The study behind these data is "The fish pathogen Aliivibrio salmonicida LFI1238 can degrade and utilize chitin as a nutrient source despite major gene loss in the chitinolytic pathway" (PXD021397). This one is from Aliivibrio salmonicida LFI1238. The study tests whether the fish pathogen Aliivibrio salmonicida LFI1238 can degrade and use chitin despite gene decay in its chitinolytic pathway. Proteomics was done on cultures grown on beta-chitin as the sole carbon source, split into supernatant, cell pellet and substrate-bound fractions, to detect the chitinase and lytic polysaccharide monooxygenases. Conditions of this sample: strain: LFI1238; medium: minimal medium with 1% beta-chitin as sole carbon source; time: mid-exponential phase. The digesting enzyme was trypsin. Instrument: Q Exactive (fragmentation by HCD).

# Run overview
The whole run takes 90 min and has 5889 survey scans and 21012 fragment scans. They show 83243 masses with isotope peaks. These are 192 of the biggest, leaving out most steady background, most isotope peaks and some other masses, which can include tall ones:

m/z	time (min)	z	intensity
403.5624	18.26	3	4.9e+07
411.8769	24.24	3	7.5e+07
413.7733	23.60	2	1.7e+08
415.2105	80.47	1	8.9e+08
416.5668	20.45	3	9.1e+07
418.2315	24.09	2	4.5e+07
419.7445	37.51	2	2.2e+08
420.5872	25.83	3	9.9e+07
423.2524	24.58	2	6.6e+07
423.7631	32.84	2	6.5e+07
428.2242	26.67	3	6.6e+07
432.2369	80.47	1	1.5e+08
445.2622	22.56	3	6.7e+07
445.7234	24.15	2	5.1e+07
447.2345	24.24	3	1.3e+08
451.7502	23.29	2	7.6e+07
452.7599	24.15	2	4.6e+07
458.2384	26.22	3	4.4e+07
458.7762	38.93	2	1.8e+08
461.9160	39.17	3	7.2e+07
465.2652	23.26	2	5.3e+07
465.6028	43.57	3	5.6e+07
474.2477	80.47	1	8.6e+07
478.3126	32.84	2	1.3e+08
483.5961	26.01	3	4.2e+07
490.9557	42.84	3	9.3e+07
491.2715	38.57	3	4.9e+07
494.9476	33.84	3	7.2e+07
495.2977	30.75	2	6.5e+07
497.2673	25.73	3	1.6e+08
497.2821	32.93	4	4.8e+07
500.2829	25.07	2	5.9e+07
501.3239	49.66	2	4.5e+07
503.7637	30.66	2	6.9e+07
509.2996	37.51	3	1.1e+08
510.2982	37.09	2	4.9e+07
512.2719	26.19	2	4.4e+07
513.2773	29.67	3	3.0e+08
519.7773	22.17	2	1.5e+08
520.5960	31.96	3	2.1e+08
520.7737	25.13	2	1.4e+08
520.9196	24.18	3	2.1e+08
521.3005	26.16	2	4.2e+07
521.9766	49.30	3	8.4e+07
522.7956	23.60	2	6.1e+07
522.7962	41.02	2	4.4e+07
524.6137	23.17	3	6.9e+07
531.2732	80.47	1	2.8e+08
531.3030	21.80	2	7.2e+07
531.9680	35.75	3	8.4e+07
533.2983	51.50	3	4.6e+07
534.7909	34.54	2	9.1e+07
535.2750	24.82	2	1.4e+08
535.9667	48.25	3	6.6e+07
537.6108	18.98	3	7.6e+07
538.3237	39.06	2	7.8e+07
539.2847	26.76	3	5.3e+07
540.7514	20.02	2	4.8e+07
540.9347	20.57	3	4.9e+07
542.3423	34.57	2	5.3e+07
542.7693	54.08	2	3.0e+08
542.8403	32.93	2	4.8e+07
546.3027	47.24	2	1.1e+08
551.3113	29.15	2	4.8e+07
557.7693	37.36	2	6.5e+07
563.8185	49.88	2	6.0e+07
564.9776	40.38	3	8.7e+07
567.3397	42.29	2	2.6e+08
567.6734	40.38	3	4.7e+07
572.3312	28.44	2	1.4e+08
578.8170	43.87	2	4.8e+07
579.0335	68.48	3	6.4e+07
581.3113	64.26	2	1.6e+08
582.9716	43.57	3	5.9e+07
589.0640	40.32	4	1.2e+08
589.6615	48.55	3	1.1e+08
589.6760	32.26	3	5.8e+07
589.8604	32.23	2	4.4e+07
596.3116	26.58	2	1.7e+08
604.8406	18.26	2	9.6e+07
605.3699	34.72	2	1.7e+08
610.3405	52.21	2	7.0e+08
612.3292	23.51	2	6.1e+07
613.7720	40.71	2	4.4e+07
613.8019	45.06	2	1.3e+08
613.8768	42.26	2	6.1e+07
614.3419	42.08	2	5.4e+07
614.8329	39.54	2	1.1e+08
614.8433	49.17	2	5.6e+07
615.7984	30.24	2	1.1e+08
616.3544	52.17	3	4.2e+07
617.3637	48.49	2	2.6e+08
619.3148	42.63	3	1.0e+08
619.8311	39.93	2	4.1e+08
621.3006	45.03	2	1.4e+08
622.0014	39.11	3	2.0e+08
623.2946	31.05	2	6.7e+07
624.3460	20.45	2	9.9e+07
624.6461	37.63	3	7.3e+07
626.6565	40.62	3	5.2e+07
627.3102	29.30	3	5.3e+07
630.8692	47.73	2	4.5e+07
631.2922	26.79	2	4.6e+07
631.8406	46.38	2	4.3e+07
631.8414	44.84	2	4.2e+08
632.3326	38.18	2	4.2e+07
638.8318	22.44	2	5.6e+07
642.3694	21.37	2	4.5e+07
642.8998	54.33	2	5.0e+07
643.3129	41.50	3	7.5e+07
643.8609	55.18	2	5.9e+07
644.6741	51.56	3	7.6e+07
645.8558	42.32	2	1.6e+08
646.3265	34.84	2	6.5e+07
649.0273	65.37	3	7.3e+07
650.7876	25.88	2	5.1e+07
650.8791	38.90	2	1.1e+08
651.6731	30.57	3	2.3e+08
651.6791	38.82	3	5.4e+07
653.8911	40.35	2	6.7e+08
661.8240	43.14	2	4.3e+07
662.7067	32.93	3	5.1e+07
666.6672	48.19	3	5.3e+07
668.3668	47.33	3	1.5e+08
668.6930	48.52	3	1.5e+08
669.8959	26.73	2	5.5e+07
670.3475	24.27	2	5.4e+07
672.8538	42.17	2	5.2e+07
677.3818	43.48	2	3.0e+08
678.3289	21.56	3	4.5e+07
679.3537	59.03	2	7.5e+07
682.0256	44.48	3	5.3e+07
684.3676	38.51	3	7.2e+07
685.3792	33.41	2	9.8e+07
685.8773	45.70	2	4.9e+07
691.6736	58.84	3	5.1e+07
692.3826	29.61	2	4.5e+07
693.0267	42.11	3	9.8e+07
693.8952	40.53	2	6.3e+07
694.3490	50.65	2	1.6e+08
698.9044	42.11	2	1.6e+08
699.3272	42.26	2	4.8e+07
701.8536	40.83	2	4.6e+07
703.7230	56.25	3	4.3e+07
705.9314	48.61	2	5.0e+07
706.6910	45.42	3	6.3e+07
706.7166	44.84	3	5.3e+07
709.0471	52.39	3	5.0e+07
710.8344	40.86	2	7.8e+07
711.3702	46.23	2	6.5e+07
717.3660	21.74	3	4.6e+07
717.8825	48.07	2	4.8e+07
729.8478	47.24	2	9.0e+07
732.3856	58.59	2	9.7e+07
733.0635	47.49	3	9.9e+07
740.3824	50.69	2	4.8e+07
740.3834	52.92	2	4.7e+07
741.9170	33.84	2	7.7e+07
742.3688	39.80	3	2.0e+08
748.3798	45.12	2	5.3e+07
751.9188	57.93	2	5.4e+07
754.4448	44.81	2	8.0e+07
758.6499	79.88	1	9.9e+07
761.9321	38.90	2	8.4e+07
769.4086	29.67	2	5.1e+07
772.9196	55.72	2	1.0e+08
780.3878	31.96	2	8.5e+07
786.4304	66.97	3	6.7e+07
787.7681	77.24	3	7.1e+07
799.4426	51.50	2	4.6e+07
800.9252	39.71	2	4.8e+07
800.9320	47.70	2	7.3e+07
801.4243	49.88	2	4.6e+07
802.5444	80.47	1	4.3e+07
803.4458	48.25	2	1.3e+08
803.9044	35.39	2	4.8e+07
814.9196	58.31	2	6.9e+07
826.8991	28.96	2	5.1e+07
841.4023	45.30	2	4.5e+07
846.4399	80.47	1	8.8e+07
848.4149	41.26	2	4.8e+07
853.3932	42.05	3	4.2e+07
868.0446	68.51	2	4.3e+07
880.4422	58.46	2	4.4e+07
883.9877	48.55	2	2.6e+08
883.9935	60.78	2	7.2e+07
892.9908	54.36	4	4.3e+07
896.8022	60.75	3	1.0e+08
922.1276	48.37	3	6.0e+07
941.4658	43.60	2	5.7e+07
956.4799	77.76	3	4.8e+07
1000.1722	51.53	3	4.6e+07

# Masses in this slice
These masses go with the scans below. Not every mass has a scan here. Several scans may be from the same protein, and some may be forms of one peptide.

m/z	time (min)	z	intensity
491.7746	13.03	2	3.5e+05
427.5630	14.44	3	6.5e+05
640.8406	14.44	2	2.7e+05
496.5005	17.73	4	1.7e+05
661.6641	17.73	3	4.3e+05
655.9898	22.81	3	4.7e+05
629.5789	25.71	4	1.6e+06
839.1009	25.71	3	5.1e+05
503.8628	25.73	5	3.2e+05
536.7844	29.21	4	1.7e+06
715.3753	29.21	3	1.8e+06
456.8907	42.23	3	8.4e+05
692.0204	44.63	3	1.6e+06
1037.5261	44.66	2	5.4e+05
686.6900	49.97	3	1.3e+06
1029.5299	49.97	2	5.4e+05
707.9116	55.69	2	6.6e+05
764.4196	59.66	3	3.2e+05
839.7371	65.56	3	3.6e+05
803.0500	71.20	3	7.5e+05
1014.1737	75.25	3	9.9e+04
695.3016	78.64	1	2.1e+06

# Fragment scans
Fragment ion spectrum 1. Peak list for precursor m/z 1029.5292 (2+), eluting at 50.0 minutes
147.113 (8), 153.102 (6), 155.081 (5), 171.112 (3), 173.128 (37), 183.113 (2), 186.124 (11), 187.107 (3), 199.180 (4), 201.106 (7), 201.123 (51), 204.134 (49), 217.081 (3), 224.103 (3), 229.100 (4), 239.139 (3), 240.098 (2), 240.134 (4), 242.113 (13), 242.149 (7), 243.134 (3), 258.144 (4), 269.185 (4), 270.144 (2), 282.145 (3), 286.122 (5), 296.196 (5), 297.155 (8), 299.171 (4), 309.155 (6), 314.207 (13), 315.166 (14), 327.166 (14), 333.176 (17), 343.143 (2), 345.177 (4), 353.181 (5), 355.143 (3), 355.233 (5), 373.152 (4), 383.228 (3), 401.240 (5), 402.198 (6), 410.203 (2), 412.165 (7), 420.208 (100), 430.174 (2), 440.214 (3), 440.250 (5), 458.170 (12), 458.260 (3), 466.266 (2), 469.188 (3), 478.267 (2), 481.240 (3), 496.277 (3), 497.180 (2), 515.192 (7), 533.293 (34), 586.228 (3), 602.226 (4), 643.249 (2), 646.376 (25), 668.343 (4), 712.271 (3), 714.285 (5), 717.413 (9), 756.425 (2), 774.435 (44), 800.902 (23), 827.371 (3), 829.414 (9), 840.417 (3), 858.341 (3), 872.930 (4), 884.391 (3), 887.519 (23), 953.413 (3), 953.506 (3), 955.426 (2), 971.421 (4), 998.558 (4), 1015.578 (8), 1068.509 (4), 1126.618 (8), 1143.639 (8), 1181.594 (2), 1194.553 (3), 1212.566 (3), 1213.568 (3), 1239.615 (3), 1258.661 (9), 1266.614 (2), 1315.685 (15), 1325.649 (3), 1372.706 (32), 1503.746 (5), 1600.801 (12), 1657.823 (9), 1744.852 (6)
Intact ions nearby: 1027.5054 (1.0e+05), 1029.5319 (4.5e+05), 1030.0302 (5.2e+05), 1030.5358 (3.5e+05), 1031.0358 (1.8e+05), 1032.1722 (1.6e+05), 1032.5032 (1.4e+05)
Rank 1: SLLSGPMGGDQQLGALISEGK [99%]
Assigned peaks: y1 at 147.113, int GP at 155.081, int LG at 171.112, a2 at 173.128, b2-H2O at 183.113, y2-H2O at 186.124, y2-NH3 at 187.107, int PM-CO at 201.106, b2 at 201.123, y2 at 204.134, int SE at 217.081, int SGP-H2O at 224.103, int PM at 229.100, int LSG-H2O at 240.134, int SGP at 242.113, int QL at 242.149, int LSG at 258.144, int GPM at 286.122, b3-H2O at 296.196, int QLG at 299.171, b3 at 314.207, y3-H2O at 315.166, y3 at 333.176, int GPMG at 343.143, int LGAL at 355.233, int SGPM at 373.152, b4-H2O at 383.228, b4 at 401.240, y4-H2O at 402.198, y4 at 420.208, b5-H2O at 440.250, int PMGGD at 458.170, b5 at 458.260, y5 at 533.293, int PMGGDQ at 586.228, y6 at 646.376, b7-H2O at 668.343, y7 at 717.413, y8-H2O at 756.425, y8 at 774.435, y16^2 at 800.902, y17^2 at 829.414, y18^2 at 872.930, y9 at 887.519, y10-NH3 at 998.558, y10 at 1015.578, y11-NH3 at 1126.618, y11 at 1143.639, y12 at 1258.661, b13-H2O at 1266.614, y13 at 1315.685, y14 at 1372.706, y15 at 1503.746, y16 at 1600.801, y17 at 1657.823, y18 at 1744.852

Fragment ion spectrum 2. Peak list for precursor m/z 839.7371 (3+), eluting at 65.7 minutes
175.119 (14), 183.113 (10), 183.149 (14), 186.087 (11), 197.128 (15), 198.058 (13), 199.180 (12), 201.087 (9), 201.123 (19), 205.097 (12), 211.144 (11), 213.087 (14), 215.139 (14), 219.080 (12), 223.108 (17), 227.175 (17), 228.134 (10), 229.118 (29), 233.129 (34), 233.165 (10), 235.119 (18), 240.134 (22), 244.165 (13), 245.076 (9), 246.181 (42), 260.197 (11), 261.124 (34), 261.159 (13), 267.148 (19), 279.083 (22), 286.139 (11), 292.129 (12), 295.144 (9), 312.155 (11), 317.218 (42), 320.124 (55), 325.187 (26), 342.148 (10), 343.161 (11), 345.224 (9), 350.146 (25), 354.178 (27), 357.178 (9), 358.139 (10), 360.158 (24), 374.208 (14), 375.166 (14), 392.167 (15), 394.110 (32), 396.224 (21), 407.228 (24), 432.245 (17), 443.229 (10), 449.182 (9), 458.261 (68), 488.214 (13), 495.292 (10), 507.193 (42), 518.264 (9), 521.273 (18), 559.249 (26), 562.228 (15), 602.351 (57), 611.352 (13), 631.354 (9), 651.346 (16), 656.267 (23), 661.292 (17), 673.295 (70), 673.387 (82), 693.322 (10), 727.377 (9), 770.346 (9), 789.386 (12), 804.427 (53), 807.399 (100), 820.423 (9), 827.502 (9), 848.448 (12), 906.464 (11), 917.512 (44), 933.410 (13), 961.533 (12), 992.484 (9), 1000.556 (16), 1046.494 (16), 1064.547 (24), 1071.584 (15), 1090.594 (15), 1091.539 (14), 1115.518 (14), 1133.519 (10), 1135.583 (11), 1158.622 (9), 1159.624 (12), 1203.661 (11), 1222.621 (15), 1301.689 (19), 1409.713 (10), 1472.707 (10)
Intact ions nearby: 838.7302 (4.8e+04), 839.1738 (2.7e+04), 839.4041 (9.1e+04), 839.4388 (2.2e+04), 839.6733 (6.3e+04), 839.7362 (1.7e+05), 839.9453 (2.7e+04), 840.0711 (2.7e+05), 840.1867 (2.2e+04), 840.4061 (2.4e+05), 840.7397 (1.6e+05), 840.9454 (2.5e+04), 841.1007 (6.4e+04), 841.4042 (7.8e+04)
Rank 1: IDMM[+15.9949]IFFWDPLNAVPHDPDVK at M+1 [85%]; or another sequence or form [15%]
Assigned peaks: a2 at 201.123, b2 at 229.118, y2 at 246.181, int PDV at 312.155, int PLN at 325.187, b3-H2O at 342.148, int PHD at 350.146, b3 at 360.158, int MM[+15.9949]I at 392.167, int DMM[+15.9949] at 394.110, int PLNA at 396.224, int FWD at 449.182, y4 at 458.261, int PLNAV at 495.292, b4 at 507.193, int PHDPD at 562.228, y12^2 at 651.346, int PHDPDV at 661.292, y6-NH3 at 693.322, y7-H2O at 789.386, y7 at 807.399, y8 at 906.464, y10 at 1091.539, y12 at 1301.689

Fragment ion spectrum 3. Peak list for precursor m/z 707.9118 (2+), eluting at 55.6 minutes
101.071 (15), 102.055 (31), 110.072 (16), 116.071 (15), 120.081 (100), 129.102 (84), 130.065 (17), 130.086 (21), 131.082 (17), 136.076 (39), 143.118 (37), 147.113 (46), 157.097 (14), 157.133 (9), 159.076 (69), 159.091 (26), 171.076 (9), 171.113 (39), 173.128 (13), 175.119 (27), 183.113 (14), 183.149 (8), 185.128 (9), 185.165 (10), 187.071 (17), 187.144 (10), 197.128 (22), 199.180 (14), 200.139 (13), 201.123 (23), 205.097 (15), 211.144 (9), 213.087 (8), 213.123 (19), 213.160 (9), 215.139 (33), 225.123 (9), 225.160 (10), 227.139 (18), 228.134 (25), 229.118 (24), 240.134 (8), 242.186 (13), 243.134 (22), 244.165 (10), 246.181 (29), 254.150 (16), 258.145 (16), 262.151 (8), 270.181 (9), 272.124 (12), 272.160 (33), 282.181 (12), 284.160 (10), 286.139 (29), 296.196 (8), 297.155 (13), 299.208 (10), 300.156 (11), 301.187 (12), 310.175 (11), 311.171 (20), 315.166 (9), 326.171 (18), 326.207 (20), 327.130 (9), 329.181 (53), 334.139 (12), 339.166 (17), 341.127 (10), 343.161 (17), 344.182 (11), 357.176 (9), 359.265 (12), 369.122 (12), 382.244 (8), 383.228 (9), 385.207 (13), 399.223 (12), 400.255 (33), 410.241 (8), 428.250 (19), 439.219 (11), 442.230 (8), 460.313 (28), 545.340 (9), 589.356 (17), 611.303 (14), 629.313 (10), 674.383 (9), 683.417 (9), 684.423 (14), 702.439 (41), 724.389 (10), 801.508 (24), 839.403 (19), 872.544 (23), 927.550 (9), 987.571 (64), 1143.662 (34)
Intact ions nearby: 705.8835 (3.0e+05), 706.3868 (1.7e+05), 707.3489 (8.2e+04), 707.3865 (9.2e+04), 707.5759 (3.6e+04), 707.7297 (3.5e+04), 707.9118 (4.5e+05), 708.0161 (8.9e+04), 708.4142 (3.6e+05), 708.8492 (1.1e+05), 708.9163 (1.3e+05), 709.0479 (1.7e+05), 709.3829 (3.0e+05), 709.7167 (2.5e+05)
Rank 1: TGLGVDAVLETIVK [99%]
Assigned peaks: imm E at 102.055, y1-H2O at 129.102, y1-NH3 at 130.086, a2 at 131.082, y1 at 147.113, b2 at 159.076, int GLG at 228.134, a3 at 244.165, y2 at 246.181, b3-H2O at 254.150, int LGV at 270.181, int GVD at 272.124, b3 at 272.160, int VDA at 286.139, a4 at 301.187, b4-H2O at 311.171, int LET-H2O at 326.171, b4 at 329.181, int GVDA at 343.161, int LET at 344.182, y3 at 359.265, int LGVD at 385.207, int DAVL at 399.223, a5 at 400.255, b5-H2O at 410.241, b5 at 428.250, y4 at 460.313, y5 at 589.356, y6-H2O at 684.423, y6 at 702.439, y7 at 801.508, y8 at 872.544, y9 at 987.571, y11 at 1143.662

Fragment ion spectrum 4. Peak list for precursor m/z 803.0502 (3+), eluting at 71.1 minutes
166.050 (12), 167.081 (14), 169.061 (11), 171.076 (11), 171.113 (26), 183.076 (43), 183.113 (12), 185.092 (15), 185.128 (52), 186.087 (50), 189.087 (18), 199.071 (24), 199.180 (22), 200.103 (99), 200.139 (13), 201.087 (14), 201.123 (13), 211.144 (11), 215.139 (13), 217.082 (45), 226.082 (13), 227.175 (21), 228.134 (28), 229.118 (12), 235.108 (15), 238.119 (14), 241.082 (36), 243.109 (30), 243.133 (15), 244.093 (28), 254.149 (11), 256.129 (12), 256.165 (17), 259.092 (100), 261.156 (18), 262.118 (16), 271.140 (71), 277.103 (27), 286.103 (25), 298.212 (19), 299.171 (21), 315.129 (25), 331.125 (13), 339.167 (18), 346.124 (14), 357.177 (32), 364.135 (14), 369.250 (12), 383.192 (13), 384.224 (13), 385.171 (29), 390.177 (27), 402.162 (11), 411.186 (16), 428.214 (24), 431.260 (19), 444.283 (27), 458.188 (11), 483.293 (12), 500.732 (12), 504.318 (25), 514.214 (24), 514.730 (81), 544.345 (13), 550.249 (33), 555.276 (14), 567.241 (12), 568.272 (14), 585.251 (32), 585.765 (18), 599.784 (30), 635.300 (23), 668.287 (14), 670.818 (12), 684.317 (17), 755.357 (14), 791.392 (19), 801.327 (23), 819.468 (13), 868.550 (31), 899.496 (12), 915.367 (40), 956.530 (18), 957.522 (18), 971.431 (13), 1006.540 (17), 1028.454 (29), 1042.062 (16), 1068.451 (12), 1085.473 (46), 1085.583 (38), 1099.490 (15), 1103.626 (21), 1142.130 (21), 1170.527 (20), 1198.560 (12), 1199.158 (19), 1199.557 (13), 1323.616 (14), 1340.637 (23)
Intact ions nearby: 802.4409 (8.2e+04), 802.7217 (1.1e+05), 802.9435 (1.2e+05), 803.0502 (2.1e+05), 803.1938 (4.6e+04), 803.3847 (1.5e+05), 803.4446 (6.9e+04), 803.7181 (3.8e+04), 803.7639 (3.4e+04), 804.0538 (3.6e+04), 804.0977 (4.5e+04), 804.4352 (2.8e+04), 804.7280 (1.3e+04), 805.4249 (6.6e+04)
Rank 1: no reliable match

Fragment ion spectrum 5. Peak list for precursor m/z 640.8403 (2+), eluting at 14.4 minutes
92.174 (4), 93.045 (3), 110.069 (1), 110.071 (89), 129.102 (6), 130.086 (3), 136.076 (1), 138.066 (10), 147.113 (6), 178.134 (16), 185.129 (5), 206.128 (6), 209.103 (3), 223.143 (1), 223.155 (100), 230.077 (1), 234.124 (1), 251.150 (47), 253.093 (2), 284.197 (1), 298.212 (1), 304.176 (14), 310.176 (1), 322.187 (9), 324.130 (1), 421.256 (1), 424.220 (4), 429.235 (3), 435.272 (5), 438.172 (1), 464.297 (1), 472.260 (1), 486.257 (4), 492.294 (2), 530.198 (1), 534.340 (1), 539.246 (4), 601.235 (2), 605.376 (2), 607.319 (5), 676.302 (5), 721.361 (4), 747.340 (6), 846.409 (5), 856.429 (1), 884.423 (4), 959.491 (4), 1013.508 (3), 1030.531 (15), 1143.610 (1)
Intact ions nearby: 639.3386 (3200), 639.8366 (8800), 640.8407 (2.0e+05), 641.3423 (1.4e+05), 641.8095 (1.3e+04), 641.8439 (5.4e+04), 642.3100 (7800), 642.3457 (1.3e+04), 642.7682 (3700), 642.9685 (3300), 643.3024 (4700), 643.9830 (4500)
Rank 1: HIALVAHDNYK [99%]
Assigned peaks: imm H at 110.071, y1-H2O at 129.102, y1-NH3 at 130.086, imm Y at 136.076, y1 at 147.113, int IA at 185.129, int AH at 209.103, a2 at 223.155, int DN at 230.077, b2 at 251.150, int HD at 253.093, int ALV at 284.197, int IAL at 298.212, b3-H2O at 304.176, y2 at 310.176, b3 at 322.187, int AHD at 324.130, int LVAH at 421.256, y3 at 424.220, b8^2 at 429.235, b4 at 435.272, int AHDN at 438.172, b9^2 at 486.257, int HDNY at 530.198, b5 at 534.340, y4 at 539.246, b6 at 605.376, y5 at 676.302, y6 at 747.340, y7 at 846.409, y8 at 959.491, y9-NH3 at 1013.508, y9 at 1030.531, y10 at 1143.610

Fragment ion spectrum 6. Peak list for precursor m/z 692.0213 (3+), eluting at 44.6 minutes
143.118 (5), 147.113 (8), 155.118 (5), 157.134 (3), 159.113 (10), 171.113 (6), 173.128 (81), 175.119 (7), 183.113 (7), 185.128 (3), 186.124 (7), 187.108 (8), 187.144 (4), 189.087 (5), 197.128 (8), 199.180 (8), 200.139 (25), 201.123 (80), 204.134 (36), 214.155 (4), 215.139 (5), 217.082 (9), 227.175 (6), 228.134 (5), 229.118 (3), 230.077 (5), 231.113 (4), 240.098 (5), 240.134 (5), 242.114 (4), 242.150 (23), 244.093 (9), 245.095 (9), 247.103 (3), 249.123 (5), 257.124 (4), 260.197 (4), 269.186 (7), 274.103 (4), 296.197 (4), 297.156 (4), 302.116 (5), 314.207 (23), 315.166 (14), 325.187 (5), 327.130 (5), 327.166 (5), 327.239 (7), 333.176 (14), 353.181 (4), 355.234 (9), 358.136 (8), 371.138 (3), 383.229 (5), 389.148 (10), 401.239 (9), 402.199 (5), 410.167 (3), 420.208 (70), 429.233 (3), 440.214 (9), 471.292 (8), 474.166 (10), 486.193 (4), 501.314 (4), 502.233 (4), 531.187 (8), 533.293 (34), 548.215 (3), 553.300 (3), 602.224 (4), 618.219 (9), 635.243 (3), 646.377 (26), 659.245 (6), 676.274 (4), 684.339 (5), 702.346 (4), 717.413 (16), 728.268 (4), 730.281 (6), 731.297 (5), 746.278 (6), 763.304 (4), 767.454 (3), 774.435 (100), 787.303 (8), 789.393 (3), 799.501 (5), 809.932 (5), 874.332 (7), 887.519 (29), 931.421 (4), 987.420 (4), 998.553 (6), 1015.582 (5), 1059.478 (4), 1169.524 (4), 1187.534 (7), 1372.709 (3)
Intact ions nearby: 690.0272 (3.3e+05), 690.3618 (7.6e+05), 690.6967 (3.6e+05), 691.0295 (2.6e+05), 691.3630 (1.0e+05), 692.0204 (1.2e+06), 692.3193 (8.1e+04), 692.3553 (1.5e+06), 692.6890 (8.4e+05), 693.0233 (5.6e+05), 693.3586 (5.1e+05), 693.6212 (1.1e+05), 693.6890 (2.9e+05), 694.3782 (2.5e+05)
Compared with scan 1, this peptide measures about 16.00 Da heavier. Recurring here: scan 1's y4, y5, y6, y7, y8, y9, y10 and y14.
Rank 1: SLLSGPM[+15.9949]GGDQQLGALISEGK [99%]
Assigned peaks: int LG-CO at 143.118, y1 at 147.113, int AL-CO at 157.134, int LG at 171.113, a2 at 173.128, b2-H2O at 183.113, int AL at 185.128, y2-H2O at 186.124, y2-NH3 at 187.108, int SE-CO at 189.087, int LL-CO at 199.180, b2 at 201.123, y2 at 204.134, int QL-CO at 214.155, int SE at 217.082, int LL at 227.175, int GGD at 230.077, int SGP at 242.114, int QL at 242.150, int DQ at 244.093, int PM[+15.9949] at 245.095, int QQ at 257.124, int SEG at 274.103, b3-H2O at 296.197, int GPM[+15.9949] at 302.116, b3 at 314.207, y3-H2O at 315.166, y3 at 333.176, int LGAL at 355.234, int GGDQ at 358.136, b4-H2O at 383.229, int SGPM[+15.9949] at 389.148, b4 at 401.239, y4-H2O at 402.199, y4 at 420.208, int PM[+15.9949]GGD at 474.166, y5 at 533.293, int PM[+15.9949]GGDQ at 602.224, y6 at 646.377, b7-H2O at 684.339, b7 at 702.346, y7 at 717.413, y8 at 774.435, y9 at 887.519, b10 at 931.421, y10-NH3 at 998.553, y10 at 1015.582, b11 at 1059.478, b12-H2O at 1169.524, b12 at 1187.534, y14 at 1372.709

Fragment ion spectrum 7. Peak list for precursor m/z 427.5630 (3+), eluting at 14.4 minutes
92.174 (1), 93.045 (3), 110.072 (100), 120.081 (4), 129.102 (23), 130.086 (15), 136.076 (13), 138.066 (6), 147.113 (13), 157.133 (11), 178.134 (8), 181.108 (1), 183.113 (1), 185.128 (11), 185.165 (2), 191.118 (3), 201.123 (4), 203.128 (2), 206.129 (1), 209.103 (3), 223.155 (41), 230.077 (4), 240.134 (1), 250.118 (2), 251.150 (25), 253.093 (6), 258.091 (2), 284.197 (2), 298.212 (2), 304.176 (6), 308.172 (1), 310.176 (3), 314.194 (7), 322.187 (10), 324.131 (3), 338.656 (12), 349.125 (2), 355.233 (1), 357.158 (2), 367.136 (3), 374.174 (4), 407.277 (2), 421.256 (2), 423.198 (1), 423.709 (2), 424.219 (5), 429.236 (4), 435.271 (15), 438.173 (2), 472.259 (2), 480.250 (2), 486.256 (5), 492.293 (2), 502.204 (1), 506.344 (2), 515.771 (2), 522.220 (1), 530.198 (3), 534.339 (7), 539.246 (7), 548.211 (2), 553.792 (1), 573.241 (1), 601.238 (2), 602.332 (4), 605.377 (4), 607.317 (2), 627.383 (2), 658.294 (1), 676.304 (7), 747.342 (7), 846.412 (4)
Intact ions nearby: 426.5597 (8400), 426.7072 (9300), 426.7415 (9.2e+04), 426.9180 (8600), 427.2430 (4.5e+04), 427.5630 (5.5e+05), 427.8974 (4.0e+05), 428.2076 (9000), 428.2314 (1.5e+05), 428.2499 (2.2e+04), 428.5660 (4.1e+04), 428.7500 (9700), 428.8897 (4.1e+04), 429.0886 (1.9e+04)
Same neutral mass as scan 5, in a different charge state and at about the same time. Recurring here: that scan's b9^2, y1, y2, y3, y4, y5, y6 and y7.
Rank 1: HIALVAHDNYK [99%]
Assigned peaks: imm H at 110.072, y1-H2O at 129.102, y1-NH3 at 130.086, imm Y at 136.076, y1 at 147.113, int IA-CO at 157.133, int AH-CO at 181.108, int IA at 185.128, int AH at 209.103, a2 at 223.155, int DN at 230.077, b2 at 251.150, int HD at 253.093, int ALV at 284.197, int IAL at 298.212, b3-H2O at 304.176, int VAH at 308.172, y2 at 310.176, b3 at 322.187, int AHD at 324.131, y5^2 at 338.656, int ALVA at 355.233, int HDN at 367.136, y6^2 at 374.174, a4 at 407.277, int LVAH at 421.256, int VAHD at 423.198, y7^2 at 423.709, y3 at 424.219, b8^2 at 429.236, b4 at 435.271, int AHDN at 438.173, y8^2 at 480.250, b9^2 at 486.256, a5 at 506.344, y9^2 at 515.771, y4-NH3 at 522.220, int HDNY at 530.198, b5 at 534.339, y4 at 539.246, b6 at 605.377, y5-H2O at 658.294, y5 at 676.304, y6 at 747.342, y7 at 846.412

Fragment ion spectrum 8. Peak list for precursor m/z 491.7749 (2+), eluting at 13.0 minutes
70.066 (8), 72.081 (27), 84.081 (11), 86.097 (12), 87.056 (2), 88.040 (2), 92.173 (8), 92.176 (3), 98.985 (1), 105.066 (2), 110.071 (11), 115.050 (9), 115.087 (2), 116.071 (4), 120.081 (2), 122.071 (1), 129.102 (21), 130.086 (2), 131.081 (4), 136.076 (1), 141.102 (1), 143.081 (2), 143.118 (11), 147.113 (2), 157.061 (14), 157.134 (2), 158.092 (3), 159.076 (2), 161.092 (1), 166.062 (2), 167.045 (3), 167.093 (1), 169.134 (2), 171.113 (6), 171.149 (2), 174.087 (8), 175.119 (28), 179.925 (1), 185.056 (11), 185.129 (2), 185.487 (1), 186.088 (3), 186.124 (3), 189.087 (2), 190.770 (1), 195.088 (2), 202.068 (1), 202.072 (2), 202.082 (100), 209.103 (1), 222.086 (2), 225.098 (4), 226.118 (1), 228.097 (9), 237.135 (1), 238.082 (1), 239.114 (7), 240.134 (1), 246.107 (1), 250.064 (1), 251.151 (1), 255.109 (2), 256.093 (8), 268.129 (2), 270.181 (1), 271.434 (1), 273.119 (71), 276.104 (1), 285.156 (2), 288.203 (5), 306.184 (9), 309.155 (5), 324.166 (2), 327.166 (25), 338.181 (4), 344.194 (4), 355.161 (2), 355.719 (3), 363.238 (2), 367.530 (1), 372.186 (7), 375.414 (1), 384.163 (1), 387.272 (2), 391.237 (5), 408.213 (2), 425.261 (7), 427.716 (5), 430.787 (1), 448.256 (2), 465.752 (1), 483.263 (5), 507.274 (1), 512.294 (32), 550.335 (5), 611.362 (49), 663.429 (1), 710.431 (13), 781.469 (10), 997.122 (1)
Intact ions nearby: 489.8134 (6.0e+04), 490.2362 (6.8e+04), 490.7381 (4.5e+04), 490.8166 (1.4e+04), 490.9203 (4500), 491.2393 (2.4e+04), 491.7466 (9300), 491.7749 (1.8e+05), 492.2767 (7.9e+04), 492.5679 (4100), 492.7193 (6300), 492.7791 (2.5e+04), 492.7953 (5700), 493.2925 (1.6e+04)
Rank 1: SNAVVSHIR [99%]
Assigned peaks: imm V at 72.081, imm L/I at 86.097, imm N at 87.056, imm H at 110.071, int AV-CO at 143.118, y1-NH3 at 158.092, int AV at 171.113, a2 at 174.087, y1 at 175.119, b2-NH3 at 185.056, int NA at 186.088, b2 at 202.082, int SH at 225.098, int HI at 251.151, b3-H2O at 255.109, b3-NH3 at 256.093, int AVV at 270.181, b3 at 273.119, int NAV at 285.156, y2 at 288.203, y5^2 at 306.184, int VSH at 324.166, int SHI at 338.181, a4 at 344.194, b4-NH3 at 355.161, y6^2 at 355.719, b4 at 372.186, y7^2 at 391.237, y3 at 425.261, y8^2 at 448.256, precursor-NH3^2 at 483.263, y4 at 512.294, y5 at 611.362, y6 at 710.431, y7 at 781.469

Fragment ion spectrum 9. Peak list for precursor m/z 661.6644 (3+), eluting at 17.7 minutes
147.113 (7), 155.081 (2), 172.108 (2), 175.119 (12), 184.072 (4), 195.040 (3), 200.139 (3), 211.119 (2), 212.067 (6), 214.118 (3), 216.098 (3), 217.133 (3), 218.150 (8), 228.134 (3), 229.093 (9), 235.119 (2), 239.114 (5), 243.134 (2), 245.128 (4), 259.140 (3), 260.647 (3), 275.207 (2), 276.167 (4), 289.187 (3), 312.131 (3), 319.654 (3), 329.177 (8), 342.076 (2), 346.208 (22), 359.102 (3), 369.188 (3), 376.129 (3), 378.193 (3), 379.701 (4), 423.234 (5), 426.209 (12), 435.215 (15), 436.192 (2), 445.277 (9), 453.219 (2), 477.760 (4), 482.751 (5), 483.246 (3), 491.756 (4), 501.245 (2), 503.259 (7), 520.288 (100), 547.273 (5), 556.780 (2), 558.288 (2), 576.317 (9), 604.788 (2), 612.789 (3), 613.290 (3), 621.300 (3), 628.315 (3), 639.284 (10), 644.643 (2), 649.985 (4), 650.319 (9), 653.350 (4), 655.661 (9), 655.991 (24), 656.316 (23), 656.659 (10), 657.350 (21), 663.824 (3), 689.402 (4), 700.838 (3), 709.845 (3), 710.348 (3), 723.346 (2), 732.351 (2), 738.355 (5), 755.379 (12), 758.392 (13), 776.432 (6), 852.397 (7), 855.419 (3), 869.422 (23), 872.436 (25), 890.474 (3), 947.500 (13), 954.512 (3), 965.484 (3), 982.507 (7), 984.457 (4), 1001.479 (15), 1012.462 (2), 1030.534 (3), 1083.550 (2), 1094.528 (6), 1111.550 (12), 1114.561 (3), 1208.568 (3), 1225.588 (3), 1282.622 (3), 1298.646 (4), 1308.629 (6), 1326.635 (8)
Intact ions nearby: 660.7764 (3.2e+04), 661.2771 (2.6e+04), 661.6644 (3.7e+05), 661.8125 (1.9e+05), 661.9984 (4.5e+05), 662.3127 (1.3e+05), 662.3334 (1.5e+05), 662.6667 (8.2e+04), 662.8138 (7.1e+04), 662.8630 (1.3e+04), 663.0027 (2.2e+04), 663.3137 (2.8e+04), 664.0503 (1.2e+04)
Rank 1: QANRGEVNLENTHPFTR [99%]
Assigned peaks: a2 at 172.108, y1 at 175.119, int NL-CO at 200.139, int TH-CO at 211.119, int VN at 214.118, int NT at 216.098, int PF-CO at 217.133, int NL at 228.134, int HP at 235.119, int TH at 239.114, int LE at 243.134, int PF at 245.128, y2-NH3 at 259.140, y4^2 at 260.647, y2 at 276.167, b6-H2O^2 at 319.654, y5^2 at 329.177, b7-H2O^2 at 369.188, b7^2 at 378.193, y6^2 at 379.701, y3 at 423.234, b8-H2O^2 at 426.209, b8^2 at 435.215, b4-NH3 at 453.219, b9-H2O^2 at 482.751, b9-NH3^2 at 483.246, b9^2 at 491.756, y8^2 at 501.245, y4-NH3 at 503.259, y4 at 520.288, b10-H2O^2 at 547.273, b11-NH3^2 at 604.788, a6 at 628.315, b6-NH3 at 639.284, precursor-H2O^3 at 655.661, precursor-NH3^3 at 655.991, b6 at 656.316, y5 at 657.350, b12^2 at 663.824, b13-H2O^2 at 723.346, b13^2 at 732.351, b7-NH3 at 738.355, b7 at 755.379, y6 at 758.392, b8-NH3 at 852.397, b8 at 869.422, y7 at 872.436, a9 at 954.512, b9-NH3 at 965.484, b9 at 982.507, y8-NH3 at 984.457, y8 at 1001.479, a10 at 1083.550, b10-NH3 at 1094.528, b10 at 1111.550, y9 at 1114.561, b11-NH3 at 1208.568, b11 at 1225.588, a12 at 1298.646, b12-H2O at 1308.629, b12 at 1326.635
Another precursor seems to contribute: NNM[+15.9949]GNSLMVGAAK (2+, m/z 661.81): y1 at 147.113, y2 at 218.150, b2 at 229.093, y3 at 289.187, y4 at 346.208, b3 at 376.129, y5 at 445.277, y6 at 576.317, y7 at 689.402, y8 at 776.432, y9 at 890.474, y10 at 947.500

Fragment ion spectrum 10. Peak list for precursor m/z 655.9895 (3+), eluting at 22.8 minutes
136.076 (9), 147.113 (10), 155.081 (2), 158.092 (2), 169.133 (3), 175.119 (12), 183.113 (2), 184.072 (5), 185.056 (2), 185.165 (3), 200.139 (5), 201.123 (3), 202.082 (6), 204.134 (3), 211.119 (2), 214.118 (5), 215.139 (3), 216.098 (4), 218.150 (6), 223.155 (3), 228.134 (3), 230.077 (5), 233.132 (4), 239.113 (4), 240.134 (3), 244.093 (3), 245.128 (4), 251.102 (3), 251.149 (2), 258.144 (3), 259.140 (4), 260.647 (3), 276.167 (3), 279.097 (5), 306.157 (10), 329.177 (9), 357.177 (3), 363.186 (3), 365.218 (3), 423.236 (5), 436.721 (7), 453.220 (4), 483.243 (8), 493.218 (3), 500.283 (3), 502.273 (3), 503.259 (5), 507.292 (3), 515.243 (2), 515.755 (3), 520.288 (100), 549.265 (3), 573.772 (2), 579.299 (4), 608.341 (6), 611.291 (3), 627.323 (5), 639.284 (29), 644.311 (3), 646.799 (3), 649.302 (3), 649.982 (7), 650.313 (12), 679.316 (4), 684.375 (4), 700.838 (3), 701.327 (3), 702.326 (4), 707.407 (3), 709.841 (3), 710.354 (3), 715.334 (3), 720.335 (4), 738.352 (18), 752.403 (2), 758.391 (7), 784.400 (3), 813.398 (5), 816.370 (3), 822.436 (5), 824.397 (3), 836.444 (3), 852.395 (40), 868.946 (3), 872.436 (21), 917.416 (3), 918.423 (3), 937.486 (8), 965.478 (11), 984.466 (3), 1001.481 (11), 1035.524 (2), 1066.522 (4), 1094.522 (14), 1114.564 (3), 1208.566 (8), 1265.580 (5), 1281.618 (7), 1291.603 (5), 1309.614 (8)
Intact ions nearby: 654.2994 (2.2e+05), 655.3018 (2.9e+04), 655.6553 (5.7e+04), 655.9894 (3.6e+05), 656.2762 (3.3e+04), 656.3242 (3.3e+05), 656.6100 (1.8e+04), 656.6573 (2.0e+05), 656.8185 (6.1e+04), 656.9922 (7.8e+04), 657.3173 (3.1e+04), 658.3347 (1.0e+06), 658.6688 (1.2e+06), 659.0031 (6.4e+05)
Relative to scan 9, this peptide measures about 17.02 Da lighter. Recurring here: scan 9's y3, y4, y4^2, y5^2, y6, y7, y8 and y9. Moved by the same mass, divided by the ion's charge: scan 9's b6 to 639.284, b7 to 738.352, b8 to 852.395, b9 to 965.478, b9^2 to 483.243.
Rank 1: [-17.0265]-QANRGEVNLENTHPFTR [99%]
Assigned peaks: a2 at 155.081, y1-NH3 at 158.092, y1 at 175.119, int NL-CO at 200.139, int TH-CO at 211.119, int VN at 214.118, int NT at 216.098, int NL at 228.134, int TH at 239.113, int EN at 244.093, int PF at 245.128, y2-NH3 at 259.140, y4^2 at 260.647, y2 at 276.167, y5^2 at 329.177, int NLE at 357.177, y3 at 423.236, y7^2 at 436.721, b4 at 453.220, b9^2 at 483.243, b5-NH3 at 493.218, y4-H2O at 502.273, y4-NH3 at 503.259, y4 at 520.288, a6 at 611.291, b6 at 639.284, b12-NH3^2 at 646.799, precursor-H2O^3 at 649.982, precursor-NH3^3 at 650.313, a7 at 710.354, b7-H2O at 720.335, b7 at 738.352, y6 at 758.391, a8 at 824.397, b8 at 852.395, y7 at 872.436, a9 at 937.486, b9 at 965.478, y8 at 1001.481, a10 at 1066.522, b10 at 1094.522, y9 at 1114.564, b11 at 1208.566, a12 at 1281.618, b12-H2O at 1291.603, b12 at 1309.614

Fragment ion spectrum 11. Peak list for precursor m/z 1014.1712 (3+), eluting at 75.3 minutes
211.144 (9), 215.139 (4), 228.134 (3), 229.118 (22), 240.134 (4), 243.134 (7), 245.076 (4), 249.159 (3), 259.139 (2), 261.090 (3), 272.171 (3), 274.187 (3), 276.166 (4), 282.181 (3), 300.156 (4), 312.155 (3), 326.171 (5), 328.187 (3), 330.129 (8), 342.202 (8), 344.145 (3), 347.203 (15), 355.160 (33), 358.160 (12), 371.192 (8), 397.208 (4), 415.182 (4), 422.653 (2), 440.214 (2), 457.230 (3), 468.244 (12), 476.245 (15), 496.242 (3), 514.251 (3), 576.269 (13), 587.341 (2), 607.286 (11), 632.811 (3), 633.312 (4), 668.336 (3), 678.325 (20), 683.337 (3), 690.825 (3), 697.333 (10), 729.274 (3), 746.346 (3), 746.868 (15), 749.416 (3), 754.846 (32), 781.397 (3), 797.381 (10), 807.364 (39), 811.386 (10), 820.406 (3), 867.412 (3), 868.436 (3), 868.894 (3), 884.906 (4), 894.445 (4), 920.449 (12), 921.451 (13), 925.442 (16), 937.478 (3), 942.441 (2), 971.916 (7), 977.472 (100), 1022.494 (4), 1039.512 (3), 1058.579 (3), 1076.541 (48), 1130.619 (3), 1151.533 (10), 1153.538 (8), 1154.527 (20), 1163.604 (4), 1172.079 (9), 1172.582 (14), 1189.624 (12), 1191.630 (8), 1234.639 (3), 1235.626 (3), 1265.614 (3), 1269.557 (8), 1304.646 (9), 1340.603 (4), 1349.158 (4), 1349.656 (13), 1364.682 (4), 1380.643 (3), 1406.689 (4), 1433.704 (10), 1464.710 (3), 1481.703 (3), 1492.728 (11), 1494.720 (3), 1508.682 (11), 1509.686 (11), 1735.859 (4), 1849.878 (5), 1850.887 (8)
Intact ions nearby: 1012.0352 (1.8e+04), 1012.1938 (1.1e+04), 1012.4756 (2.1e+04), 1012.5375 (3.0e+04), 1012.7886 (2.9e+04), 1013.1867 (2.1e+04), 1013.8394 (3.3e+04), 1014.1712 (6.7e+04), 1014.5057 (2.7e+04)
Rank 1: IDLPAADPDRVAEEIEDIVGIEAMEATR at M+2 [99%]
Assigned peaks: int LP at 211.144, int EI-CO at 215.139, b2 at 229.118, int PAA at 240.134, int EI at 243.134, int ED at 245.076, y2-NH3 at 259.139, int ME at 261.090, y2 at 276.166, int LPA at 282.181, int VAE at 300.156, int DLP at 326.171, int DIV at 328.187, int AEE at 330.129, b3 at 342.202, y3 at 347.203, int PAAD at 355.160, int IED at 358.160, int GIEA at 371.192, int DLPA at 397.208, int EDIV at 457.230, y4 at 476.245, y5 at 607.286, int PDRVAE at 668.336, y6 at 678.325, b14^2 at 746.868, y7 at 807.364, y8 at 920.449, y8 M+1 at 921.451, b17^2 at 925.442, y9 at 977.472, y10 at 1076.541, b11 at 1163.604, y21^2 at 1172.079, y21^2 M+1 at 1172.582, y11 at 1189.624, b12 at 1234.639, y12 at 1304.646, y25^2 at 1349.158, y25^2 M+1 at 1349.656, y13 at 1433.704, b14 at 1492.728, b17 at 1849.878, b17 M+1 at 1850.887

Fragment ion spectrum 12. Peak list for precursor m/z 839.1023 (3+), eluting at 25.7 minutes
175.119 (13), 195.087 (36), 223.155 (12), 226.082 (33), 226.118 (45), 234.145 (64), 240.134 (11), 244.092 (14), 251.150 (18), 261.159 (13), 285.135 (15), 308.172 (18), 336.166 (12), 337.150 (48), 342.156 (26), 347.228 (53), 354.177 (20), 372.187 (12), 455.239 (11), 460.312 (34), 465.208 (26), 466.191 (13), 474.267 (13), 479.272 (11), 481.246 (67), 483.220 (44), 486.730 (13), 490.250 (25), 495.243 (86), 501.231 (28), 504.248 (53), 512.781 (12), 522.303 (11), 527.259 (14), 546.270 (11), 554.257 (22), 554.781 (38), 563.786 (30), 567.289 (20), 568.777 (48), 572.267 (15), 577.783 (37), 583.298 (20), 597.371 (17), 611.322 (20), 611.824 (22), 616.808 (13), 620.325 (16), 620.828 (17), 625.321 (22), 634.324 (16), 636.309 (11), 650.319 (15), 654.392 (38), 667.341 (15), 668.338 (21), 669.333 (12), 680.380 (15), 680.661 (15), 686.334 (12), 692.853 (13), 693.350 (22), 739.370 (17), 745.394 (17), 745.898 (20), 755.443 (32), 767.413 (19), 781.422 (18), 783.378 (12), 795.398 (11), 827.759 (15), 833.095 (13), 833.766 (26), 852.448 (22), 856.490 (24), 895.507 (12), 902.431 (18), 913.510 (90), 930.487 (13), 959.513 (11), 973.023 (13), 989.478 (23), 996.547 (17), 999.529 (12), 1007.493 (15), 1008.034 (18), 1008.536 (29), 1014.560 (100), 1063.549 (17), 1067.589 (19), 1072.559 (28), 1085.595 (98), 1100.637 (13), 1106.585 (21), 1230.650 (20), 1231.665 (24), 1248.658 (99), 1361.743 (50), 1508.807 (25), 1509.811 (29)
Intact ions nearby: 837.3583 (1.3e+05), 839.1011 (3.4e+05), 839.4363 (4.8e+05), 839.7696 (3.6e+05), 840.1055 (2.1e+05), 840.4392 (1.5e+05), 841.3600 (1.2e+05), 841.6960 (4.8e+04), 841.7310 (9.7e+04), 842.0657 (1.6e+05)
Rank 1: ENKEALQGHFLYATGTTGHLLSK [99%]
Assigned peaks: int GH at 195.087, int HL-CO at 223.155, b2-H2O at 226.082, y2 at 234.145, b2 at 244.092, int HL at 251.150, int FL at 261.159, int HF at 285.135, int GHL at 308.172, int GHF at 342.156, y3 at 347.228, b3-H2O at 354.177, b3 at 372.187, int GHFL at 455.239, y4 at 460.312, b4-H2O at 483.220, b9-H2O^2 at 495.243, b4 at 501.231, b9^2 at 504.248, b5-H2O at 554.257, b10-H2O^2 at 568.777, b5 at 572.267, b10^2 at 577.783, y5 at 597.371, b11-H2O^2 at 625.321, b11^2 at 634.324, y6 at 654.392, b6-H2O at 667.341, y14-H2O^2 at 745.898, y7 at 755.443, b7-H2O at 795.398, precursor-H2O^3 at 833.095, y8 at 856.490, y9-H2O at 895.507, y9 at 913.510, b9-H2O at 989.478, y10-H2O at 996.547, y19-NH3^2 at 999.529, b9 at 1007.493, y19^2 at 1008.034, y19^2 M+1 at 1008.536, y10 at 1014.560, y20-H2O^2 at 1063.549, y11-H2O at 1067.589, y20^2 at 1072.559, y11 at 1085.595, y12-H2O at 1230.650, y12 at 1248.658, y13 at 1361.743, y14 at 1508.807, y14 M+1 at 1509.811

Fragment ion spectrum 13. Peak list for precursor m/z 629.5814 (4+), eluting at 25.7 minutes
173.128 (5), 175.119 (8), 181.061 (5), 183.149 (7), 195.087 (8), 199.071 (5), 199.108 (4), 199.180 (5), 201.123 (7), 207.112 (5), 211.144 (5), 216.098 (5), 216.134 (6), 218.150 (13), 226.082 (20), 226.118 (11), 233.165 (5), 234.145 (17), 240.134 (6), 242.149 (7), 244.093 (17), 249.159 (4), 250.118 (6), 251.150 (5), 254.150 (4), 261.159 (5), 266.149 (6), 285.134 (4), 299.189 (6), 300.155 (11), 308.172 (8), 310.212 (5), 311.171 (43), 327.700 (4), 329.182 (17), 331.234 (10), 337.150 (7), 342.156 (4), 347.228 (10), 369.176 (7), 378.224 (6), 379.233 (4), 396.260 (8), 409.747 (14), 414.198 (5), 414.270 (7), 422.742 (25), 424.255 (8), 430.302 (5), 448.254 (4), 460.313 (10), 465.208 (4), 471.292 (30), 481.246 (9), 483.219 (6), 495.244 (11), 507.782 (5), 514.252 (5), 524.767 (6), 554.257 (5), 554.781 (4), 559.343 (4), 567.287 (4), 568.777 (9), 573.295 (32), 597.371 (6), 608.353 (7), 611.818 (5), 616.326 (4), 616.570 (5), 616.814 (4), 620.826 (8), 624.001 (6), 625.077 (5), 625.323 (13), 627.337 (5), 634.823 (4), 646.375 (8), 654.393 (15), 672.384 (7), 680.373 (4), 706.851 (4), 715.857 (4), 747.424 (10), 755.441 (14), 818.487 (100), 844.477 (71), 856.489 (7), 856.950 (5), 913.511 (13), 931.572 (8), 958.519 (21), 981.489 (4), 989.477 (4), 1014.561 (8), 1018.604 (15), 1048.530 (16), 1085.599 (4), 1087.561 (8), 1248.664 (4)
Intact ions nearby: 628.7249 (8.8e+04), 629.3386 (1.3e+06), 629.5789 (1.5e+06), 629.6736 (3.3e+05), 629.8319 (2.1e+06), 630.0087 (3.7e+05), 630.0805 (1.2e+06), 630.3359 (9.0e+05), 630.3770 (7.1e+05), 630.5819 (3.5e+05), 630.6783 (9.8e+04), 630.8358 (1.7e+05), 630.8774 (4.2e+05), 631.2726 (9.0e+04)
Same neutral mass as scan 12, in a different charge state and at about the same time. The peaks in common include that scan's y5, y6, y7, y8, y9, y10, y11 and y12.
Rank 1: ENKEALQGHFLYATGTTGHLLSK [99%]
Assigned peaks: a2 at 216.098, y2-H2O at 216.134, b2-H2O at 226.082, y2 at 234.145, b2 at 244.093, y5^2 at 299.189, int GHL at 308.172, y6^2 at 327.700, int GHF at 342.156, y3 at 347.228, y7^2 at 378.224, y9-H2O^2 at 448.254, y4 at 460.313, b4-H2O at 483.219, b9-H2O^2 at 495.244, y10^2 at 507.782, b5-H2O at 554.257, b10-H2O^2 at 568.777, y5 at 597.371, y12-NH3^2 at 616.326, precursor-H2O^4 at 625.077, precursor-NH3^4 at 625.323, y6 at 654.393, b12-H2O^2 at 706.851, b12^2 at 715.857, y7 at 755.441, y8 at 856.489, y9 at 913.511, b9-H2O at 989.477, y10 at 1014.561, y11 at 1085.599, y12 at 1248.664
Another precursor seems to contribute: AGISIPLHPGAVK (2+, m/z 630.38): b3 at 242.149, b4 at 329.182, y5 at 471.292, y6 at 608.353, y8 at 818.487, y9 at 931.572, y10 at 1018.604

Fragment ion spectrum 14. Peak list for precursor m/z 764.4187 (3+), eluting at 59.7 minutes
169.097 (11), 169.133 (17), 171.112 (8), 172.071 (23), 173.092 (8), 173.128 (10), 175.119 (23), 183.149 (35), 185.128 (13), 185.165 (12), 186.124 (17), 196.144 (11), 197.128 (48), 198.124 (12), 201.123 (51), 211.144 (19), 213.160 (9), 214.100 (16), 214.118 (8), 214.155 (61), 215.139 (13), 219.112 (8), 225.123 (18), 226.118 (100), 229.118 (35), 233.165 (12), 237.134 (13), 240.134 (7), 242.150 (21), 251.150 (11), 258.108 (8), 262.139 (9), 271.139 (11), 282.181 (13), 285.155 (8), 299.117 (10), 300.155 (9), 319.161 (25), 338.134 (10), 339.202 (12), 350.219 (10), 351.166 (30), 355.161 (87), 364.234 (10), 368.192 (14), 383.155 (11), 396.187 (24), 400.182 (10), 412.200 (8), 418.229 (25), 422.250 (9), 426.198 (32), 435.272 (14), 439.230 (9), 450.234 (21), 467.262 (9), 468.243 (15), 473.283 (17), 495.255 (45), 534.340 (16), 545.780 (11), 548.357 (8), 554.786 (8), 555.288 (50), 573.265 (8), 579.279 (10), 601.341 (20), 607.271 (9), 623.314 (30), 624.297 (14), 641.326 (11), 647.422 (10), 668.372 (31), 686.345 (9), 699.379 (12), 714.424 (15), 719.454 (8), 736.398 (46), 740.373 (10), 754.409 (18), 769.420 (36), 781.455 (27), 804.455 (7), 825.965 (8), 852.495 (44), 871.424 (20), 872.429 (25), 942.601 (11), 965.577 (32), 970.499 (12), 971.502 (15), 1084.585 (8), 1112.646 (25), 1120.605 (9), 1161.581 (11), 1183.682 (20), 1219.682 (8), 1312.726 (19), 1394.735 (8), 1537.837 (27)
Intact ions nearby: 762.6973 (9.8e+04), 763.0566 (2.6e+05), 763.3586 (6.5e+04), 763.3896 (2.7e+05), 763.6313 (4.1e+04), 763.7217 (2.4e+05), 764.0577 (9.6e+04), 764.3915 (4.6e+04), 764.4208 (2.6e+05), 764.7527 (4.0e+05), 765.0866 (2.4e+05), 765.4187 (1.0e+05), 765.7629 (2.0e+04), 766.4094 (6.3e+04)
Rank 1: QIGNVELPQEAFLAILHVGKD [99%]
Assigned peaks: a2 at 214.155, b2-NH3 at 225.123, b2 at 242.150, y2 at 262.139, int GNV at 271.139, int IGN at 285.155, y3 at 319.161, int LPQ at 339.202, int LHV at 350.219, int PQE at 355.161, int ILH at 364.234, b4-NH3 at 396.187, int GNVE at 400.182, y4 at 418.229, int HVGK at 422.250, int PQEA at 426.198, int AILH at 435.272, int ELPQ at 468.243, b5-NH3 at 495.255, y5 at 555.288, int PQEAF at 573.265, b6-H2O at 623.314, b6-NH3 at 624.297, b6 at 641.326, y6 at 668.372, b7-H2O at 736.398, b7 at 754.409, y14^2 at 769.420, y7 at 781.455, y15^2 at 825.965, y8 at 852.495, y9 at 965.577, y10 at 1112.646, b11-H2O at 1161.581, y11 at 1183.682, y12 at 1312.726, y14 at 1537.837
Another precursor seems to contribute: ATANAEFGNAASVLVGDFIYTR (3+, m/z 763.05): b2 at 173.092, y1 at 175.119, y3 at 439.230, y5 at 699.379, y7 at 871.424, y8 at 970.499

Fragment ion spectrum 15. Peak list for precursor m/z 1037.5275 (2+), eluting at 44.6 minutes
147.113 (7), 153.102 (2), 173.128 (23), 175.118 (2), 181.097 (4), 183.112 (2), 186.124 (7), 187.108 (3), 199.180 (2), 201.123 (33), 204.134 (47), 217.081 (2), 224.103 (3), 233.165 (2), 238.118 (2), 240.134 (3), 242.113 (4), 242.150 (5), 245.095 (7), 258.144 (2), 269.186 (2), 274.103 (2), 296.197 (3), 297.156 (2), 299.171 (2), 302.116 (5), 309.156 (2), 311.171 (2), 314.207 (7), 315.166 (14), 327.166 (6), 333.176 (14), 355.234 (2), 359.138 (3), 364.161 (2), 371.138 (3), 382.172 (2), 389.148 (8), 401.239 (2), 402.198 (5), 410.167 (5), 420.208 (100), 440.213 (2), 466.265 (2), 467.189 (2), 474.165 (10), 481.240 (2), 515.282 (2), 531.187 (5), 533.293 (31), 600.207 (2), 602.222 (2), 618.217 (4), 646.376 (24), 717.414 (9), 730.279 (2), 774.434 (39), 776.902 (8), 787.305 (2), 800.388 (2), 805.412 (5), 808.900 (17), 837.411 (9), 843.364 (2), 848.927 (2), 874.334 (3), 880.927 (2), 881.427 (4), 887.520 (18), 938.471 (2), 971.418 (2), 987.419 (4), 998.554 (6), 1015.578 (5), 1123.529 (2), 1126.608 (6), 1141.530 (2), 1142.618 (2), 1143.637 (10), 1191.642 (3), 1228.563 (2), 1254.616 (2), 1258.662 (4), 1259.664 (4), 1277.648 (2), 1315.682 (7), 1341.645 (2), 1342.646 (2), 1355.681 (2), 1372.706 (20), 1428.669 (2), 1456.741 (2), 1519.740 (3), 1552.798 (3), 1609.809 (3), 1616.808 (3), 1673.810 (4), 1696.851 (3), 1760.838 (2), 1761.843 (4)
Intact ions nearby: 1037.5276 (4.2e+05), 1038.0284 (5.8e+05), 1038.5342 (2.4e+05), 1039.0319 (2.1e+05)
The same neutral mass as scan 6, in a different charge state and at about the same time. Recurring here: that scan's y4, y5, y6, y7, y8, y9, y10 and y14.
Rank 1: SLLSGPM[+15.9949]GGDQQLGALISEGK [99%]
Assigned peaks: y1 at 147.113, a2 at 173.128, b2-H2O at 183.112, y2-H2O at 186.124, y2-NH3 at 187.108, b2 at 201.123, y2 at 204.134, int SE at 217.081, int SGP-H2O at 224.103, int LSG-H2O at 240.134, int SGP at 242.113, int QL at 242.150, int PM[+15.9949] at 245.095, int LSG at 258.144, int SEG at 274.103, b3-H2O at 296.197, int QLG at 299.171, int GPM[+15.9949] at 302.116, b3 at 314.207, y3-H2O at 315.166, y3 at 333.176, int LGAL at 355.234, int GPM[+15.9949]G at 359.138, int SGPM[+15.9949] at 389.148, b4 at 401.239, y4-H2O at 402.198, y4 at 420.208, int PM[+15.9949]GGD at 474.165, y5-H2O at 515.282, y5 at 533.293, int PM[+15.9949]GGDQ at 602.222, y6 at 646.376, y7 at 717.414, y8 at 774.434, y16-CH4SO^2 at 776.902, y16-NH3^2 at 800.388, y17-CH4SO^2 at 805.412, y16^2 at 808.900, y17^2 at 837.411, y18-CH4SO^2 at 848.927, y18^2 at 880.927, y18^2 M+1 at 881.427, y9 at 887.520, y10-NH3 at 998.554, y10 at 1015.578, b12-CH4SO at 1123.529, y11-NH3 at 1126.608, y11 at 1143.637, y12 at 1258.662, y12 M+1 at 1259.664, y13 at 1315.682, y14-NH3 at 1355.681, y14 at 1372.706, b15 at 1428.669, y15 at 1519.740, y16-CH4SO at 1552.798, y17-CH4SO at 1609.809, y16 at 1616.808, y17 at 1673.810, y18-CH4SO at 1696.851, y18 at 1760.838, y18 M+1 at 1761.843

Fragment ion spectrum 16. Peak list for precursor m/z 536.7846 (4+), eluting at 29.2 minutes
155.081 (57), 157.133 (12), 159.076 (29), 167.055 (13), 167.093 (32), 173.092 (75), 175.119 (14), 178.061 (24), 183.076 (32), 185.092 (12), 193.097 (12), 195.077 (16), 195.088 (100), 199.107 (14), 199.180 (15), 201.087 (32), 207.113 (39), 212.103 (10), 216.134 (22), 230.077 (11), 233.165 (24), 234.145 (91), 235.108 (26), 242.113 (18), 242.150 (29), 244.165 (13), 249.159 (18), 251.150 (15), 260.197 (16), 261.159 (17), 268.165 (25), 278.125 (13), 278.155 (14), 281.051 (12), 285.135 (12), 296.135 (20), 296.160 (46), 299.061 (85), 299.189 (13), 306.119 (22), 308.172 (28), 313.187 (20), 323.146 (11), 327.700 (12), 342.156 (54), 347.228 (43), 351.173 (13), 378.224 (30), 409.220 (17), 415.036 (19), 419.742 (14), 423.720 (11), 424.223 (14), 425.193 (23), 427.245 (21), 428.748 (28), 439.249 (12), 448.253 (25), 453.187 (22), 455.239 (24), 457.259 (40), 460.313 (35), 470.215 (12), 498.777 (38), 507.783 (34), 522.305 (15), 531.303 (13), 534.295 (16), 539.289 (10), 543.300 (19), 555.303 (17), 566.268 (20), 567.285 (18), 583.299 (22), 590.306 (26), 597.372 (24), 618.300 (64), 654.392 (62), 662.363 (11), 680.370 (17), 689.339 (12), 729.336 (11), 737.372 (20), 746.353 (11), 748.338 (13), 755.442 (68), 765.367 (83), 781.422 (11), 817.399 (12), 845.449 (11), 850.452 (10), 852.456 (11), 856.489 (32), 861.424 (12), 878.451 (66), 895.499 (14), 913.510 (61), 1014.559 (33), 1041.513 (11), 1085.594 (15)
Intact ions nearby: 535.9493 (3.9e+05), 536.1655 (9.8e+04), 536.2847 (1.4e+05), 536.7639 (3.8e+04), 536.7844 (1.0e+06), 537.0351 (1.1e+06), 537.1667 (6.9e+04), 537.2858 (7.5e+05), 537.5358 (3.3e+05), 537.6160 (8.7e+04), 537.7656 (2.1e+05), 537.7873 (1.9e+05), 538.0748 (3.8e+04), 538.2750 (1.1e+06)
Compared with scan 12, the neutral mass is about 371.18 Da lighter. The peaks in common include that scan's y4, y5, y6, y7, y8, y9, y10 and y11. Moved by the same mass: that scan's b5 to 201.087 (b2 here).
Rank 1: EALQGHFLYATGTTGHLLSK [99%]
Assigned peaks: int TG at 159.076, int GH-CO at 167.093, a2 at 173.092, b2-H2O at 183.076, int GH at 195.088, b2 at 201.087, int YA-CO at 207.113, y2-H2O at 216.134, int FL-CO at 233.165, y2 at 234.145, int YA at 235.108, int LQ at 242.150, int HL at 251.150, int FL at 261.159, int TGH-H2O at 278.125, int HF at 285.135, int TGH at 296.135, b3-H2O at 296.160, y5^2 at 299.189, int GHL at 308.172, int ALQ at 313.187, int QGH at 323.146, y6^2 at 327.700, int GHF at 342.156, y3 at 347.228, y7^2 at 378.224, int TGHL at 409.220, y8-H2O^2 at 419.742, b4-H2O at 424.223, y8^2 at 428.748, y9-H2O^2 at 448.253, int GHFL at 455.239, y9^2 at 457.259, y4 at 460.313, int QGHF at 470.215, y10-H2O^2 at 498.777, y10^2 at 507.783, y11-H2O^2 at 534.295, y11^2 at 543.300, y5 at 597.372, b6-H2O at 618.300, y6 at 654.392, y7 at 755.442, b7-H2O at 765.367, y8 at 856.489, b8-H2O at 878.451, y9-H2O at 895.499, y9 at 913.510, y10 at 1014.559, b9-H2O at 1041.513, y11 at 1085.594

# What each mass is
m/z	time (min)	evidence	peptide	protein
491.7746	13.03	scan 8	SNAVVSHIR	Amidotransferase (B6EJU5)
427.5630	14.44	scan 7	HIALVAHDNYK	mgsA
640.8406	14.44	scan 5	HIALVAHDNYK	mgsA
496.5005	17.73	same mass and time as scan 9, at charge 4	QANRGEVNLENTHPFTR	Amidotransferase (B6EJU5)
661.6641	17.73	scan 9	QANRGEVNLENTHPFTR	Amidotransferase (B6EJU5)
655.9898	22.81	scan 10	[-17.0265]-QANRGEVNLENTHPFTR	Amidotransferase (B6EJU5)
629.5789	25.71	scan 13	ENKEALQGHFLYATGTTGHLLSK	mgsA
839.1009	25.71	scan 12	ENKEALQGHFLYATGTTGHLLSK	mgsA
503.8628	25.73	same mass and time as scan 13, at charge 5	ENKEALQGHFLYATGTTGHLLSK	mgsA
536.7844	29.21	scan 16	EALQGHFLYATGTTGHLLSK	mgsA
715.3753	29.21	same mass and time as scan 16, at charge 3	EALQGHFLYATGTTGHLLSK	mgsA
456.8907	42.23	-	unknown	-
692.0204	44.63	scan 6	SLLSGPM[+15.9949]GGDQQLGALISEGK	mgsA
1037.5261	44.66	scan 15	SLLSGPM[+15.9949]GGDQQLGALISEGK	mgsA
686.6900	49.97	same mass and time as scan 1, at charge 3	SLLSGPMGGDQQLGALISEGK	mgsA
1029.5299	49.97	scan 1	SLLSGPMGGDQQLGALISEGK	mgsA
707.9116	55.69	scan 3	TGLGVDAVLETIVK	lepA
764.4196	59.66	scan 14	QIGNVELPQEAFLAILHVGKD	lepA
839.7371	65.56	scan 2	IDMM[+15.9949]IFFWDPLNAVPHDPDVK at M+1	mgsA
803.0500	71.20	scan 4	unknown	-
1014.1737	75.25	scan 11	IDLPAADPDRVAEEIEDIVGIEAMEATR at M+2	lepA
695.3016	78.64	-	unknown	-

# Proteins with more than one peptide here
- Scans 1, 2, 5, 6, 7, 12, 13, 15 and 16: 5 peptides of Methylglyoxal synthase (mgsA, B6EI79). These scans cover residues 13-23, 32-54 and 62-103 of its 151 residues.
- Scans 3, 11 and 14: 3 peptides of Elongation factor 4 (lepA, B6EKN1). These scans cover residues 133-160, 165-178 and 577-597 of its 597 residues.
- Scans 8, 9 and 10: 2 peptides of Amidotransferase (VSAL_I2392, B6EJU5). These scans cover residues 71-96 of its 275 residues.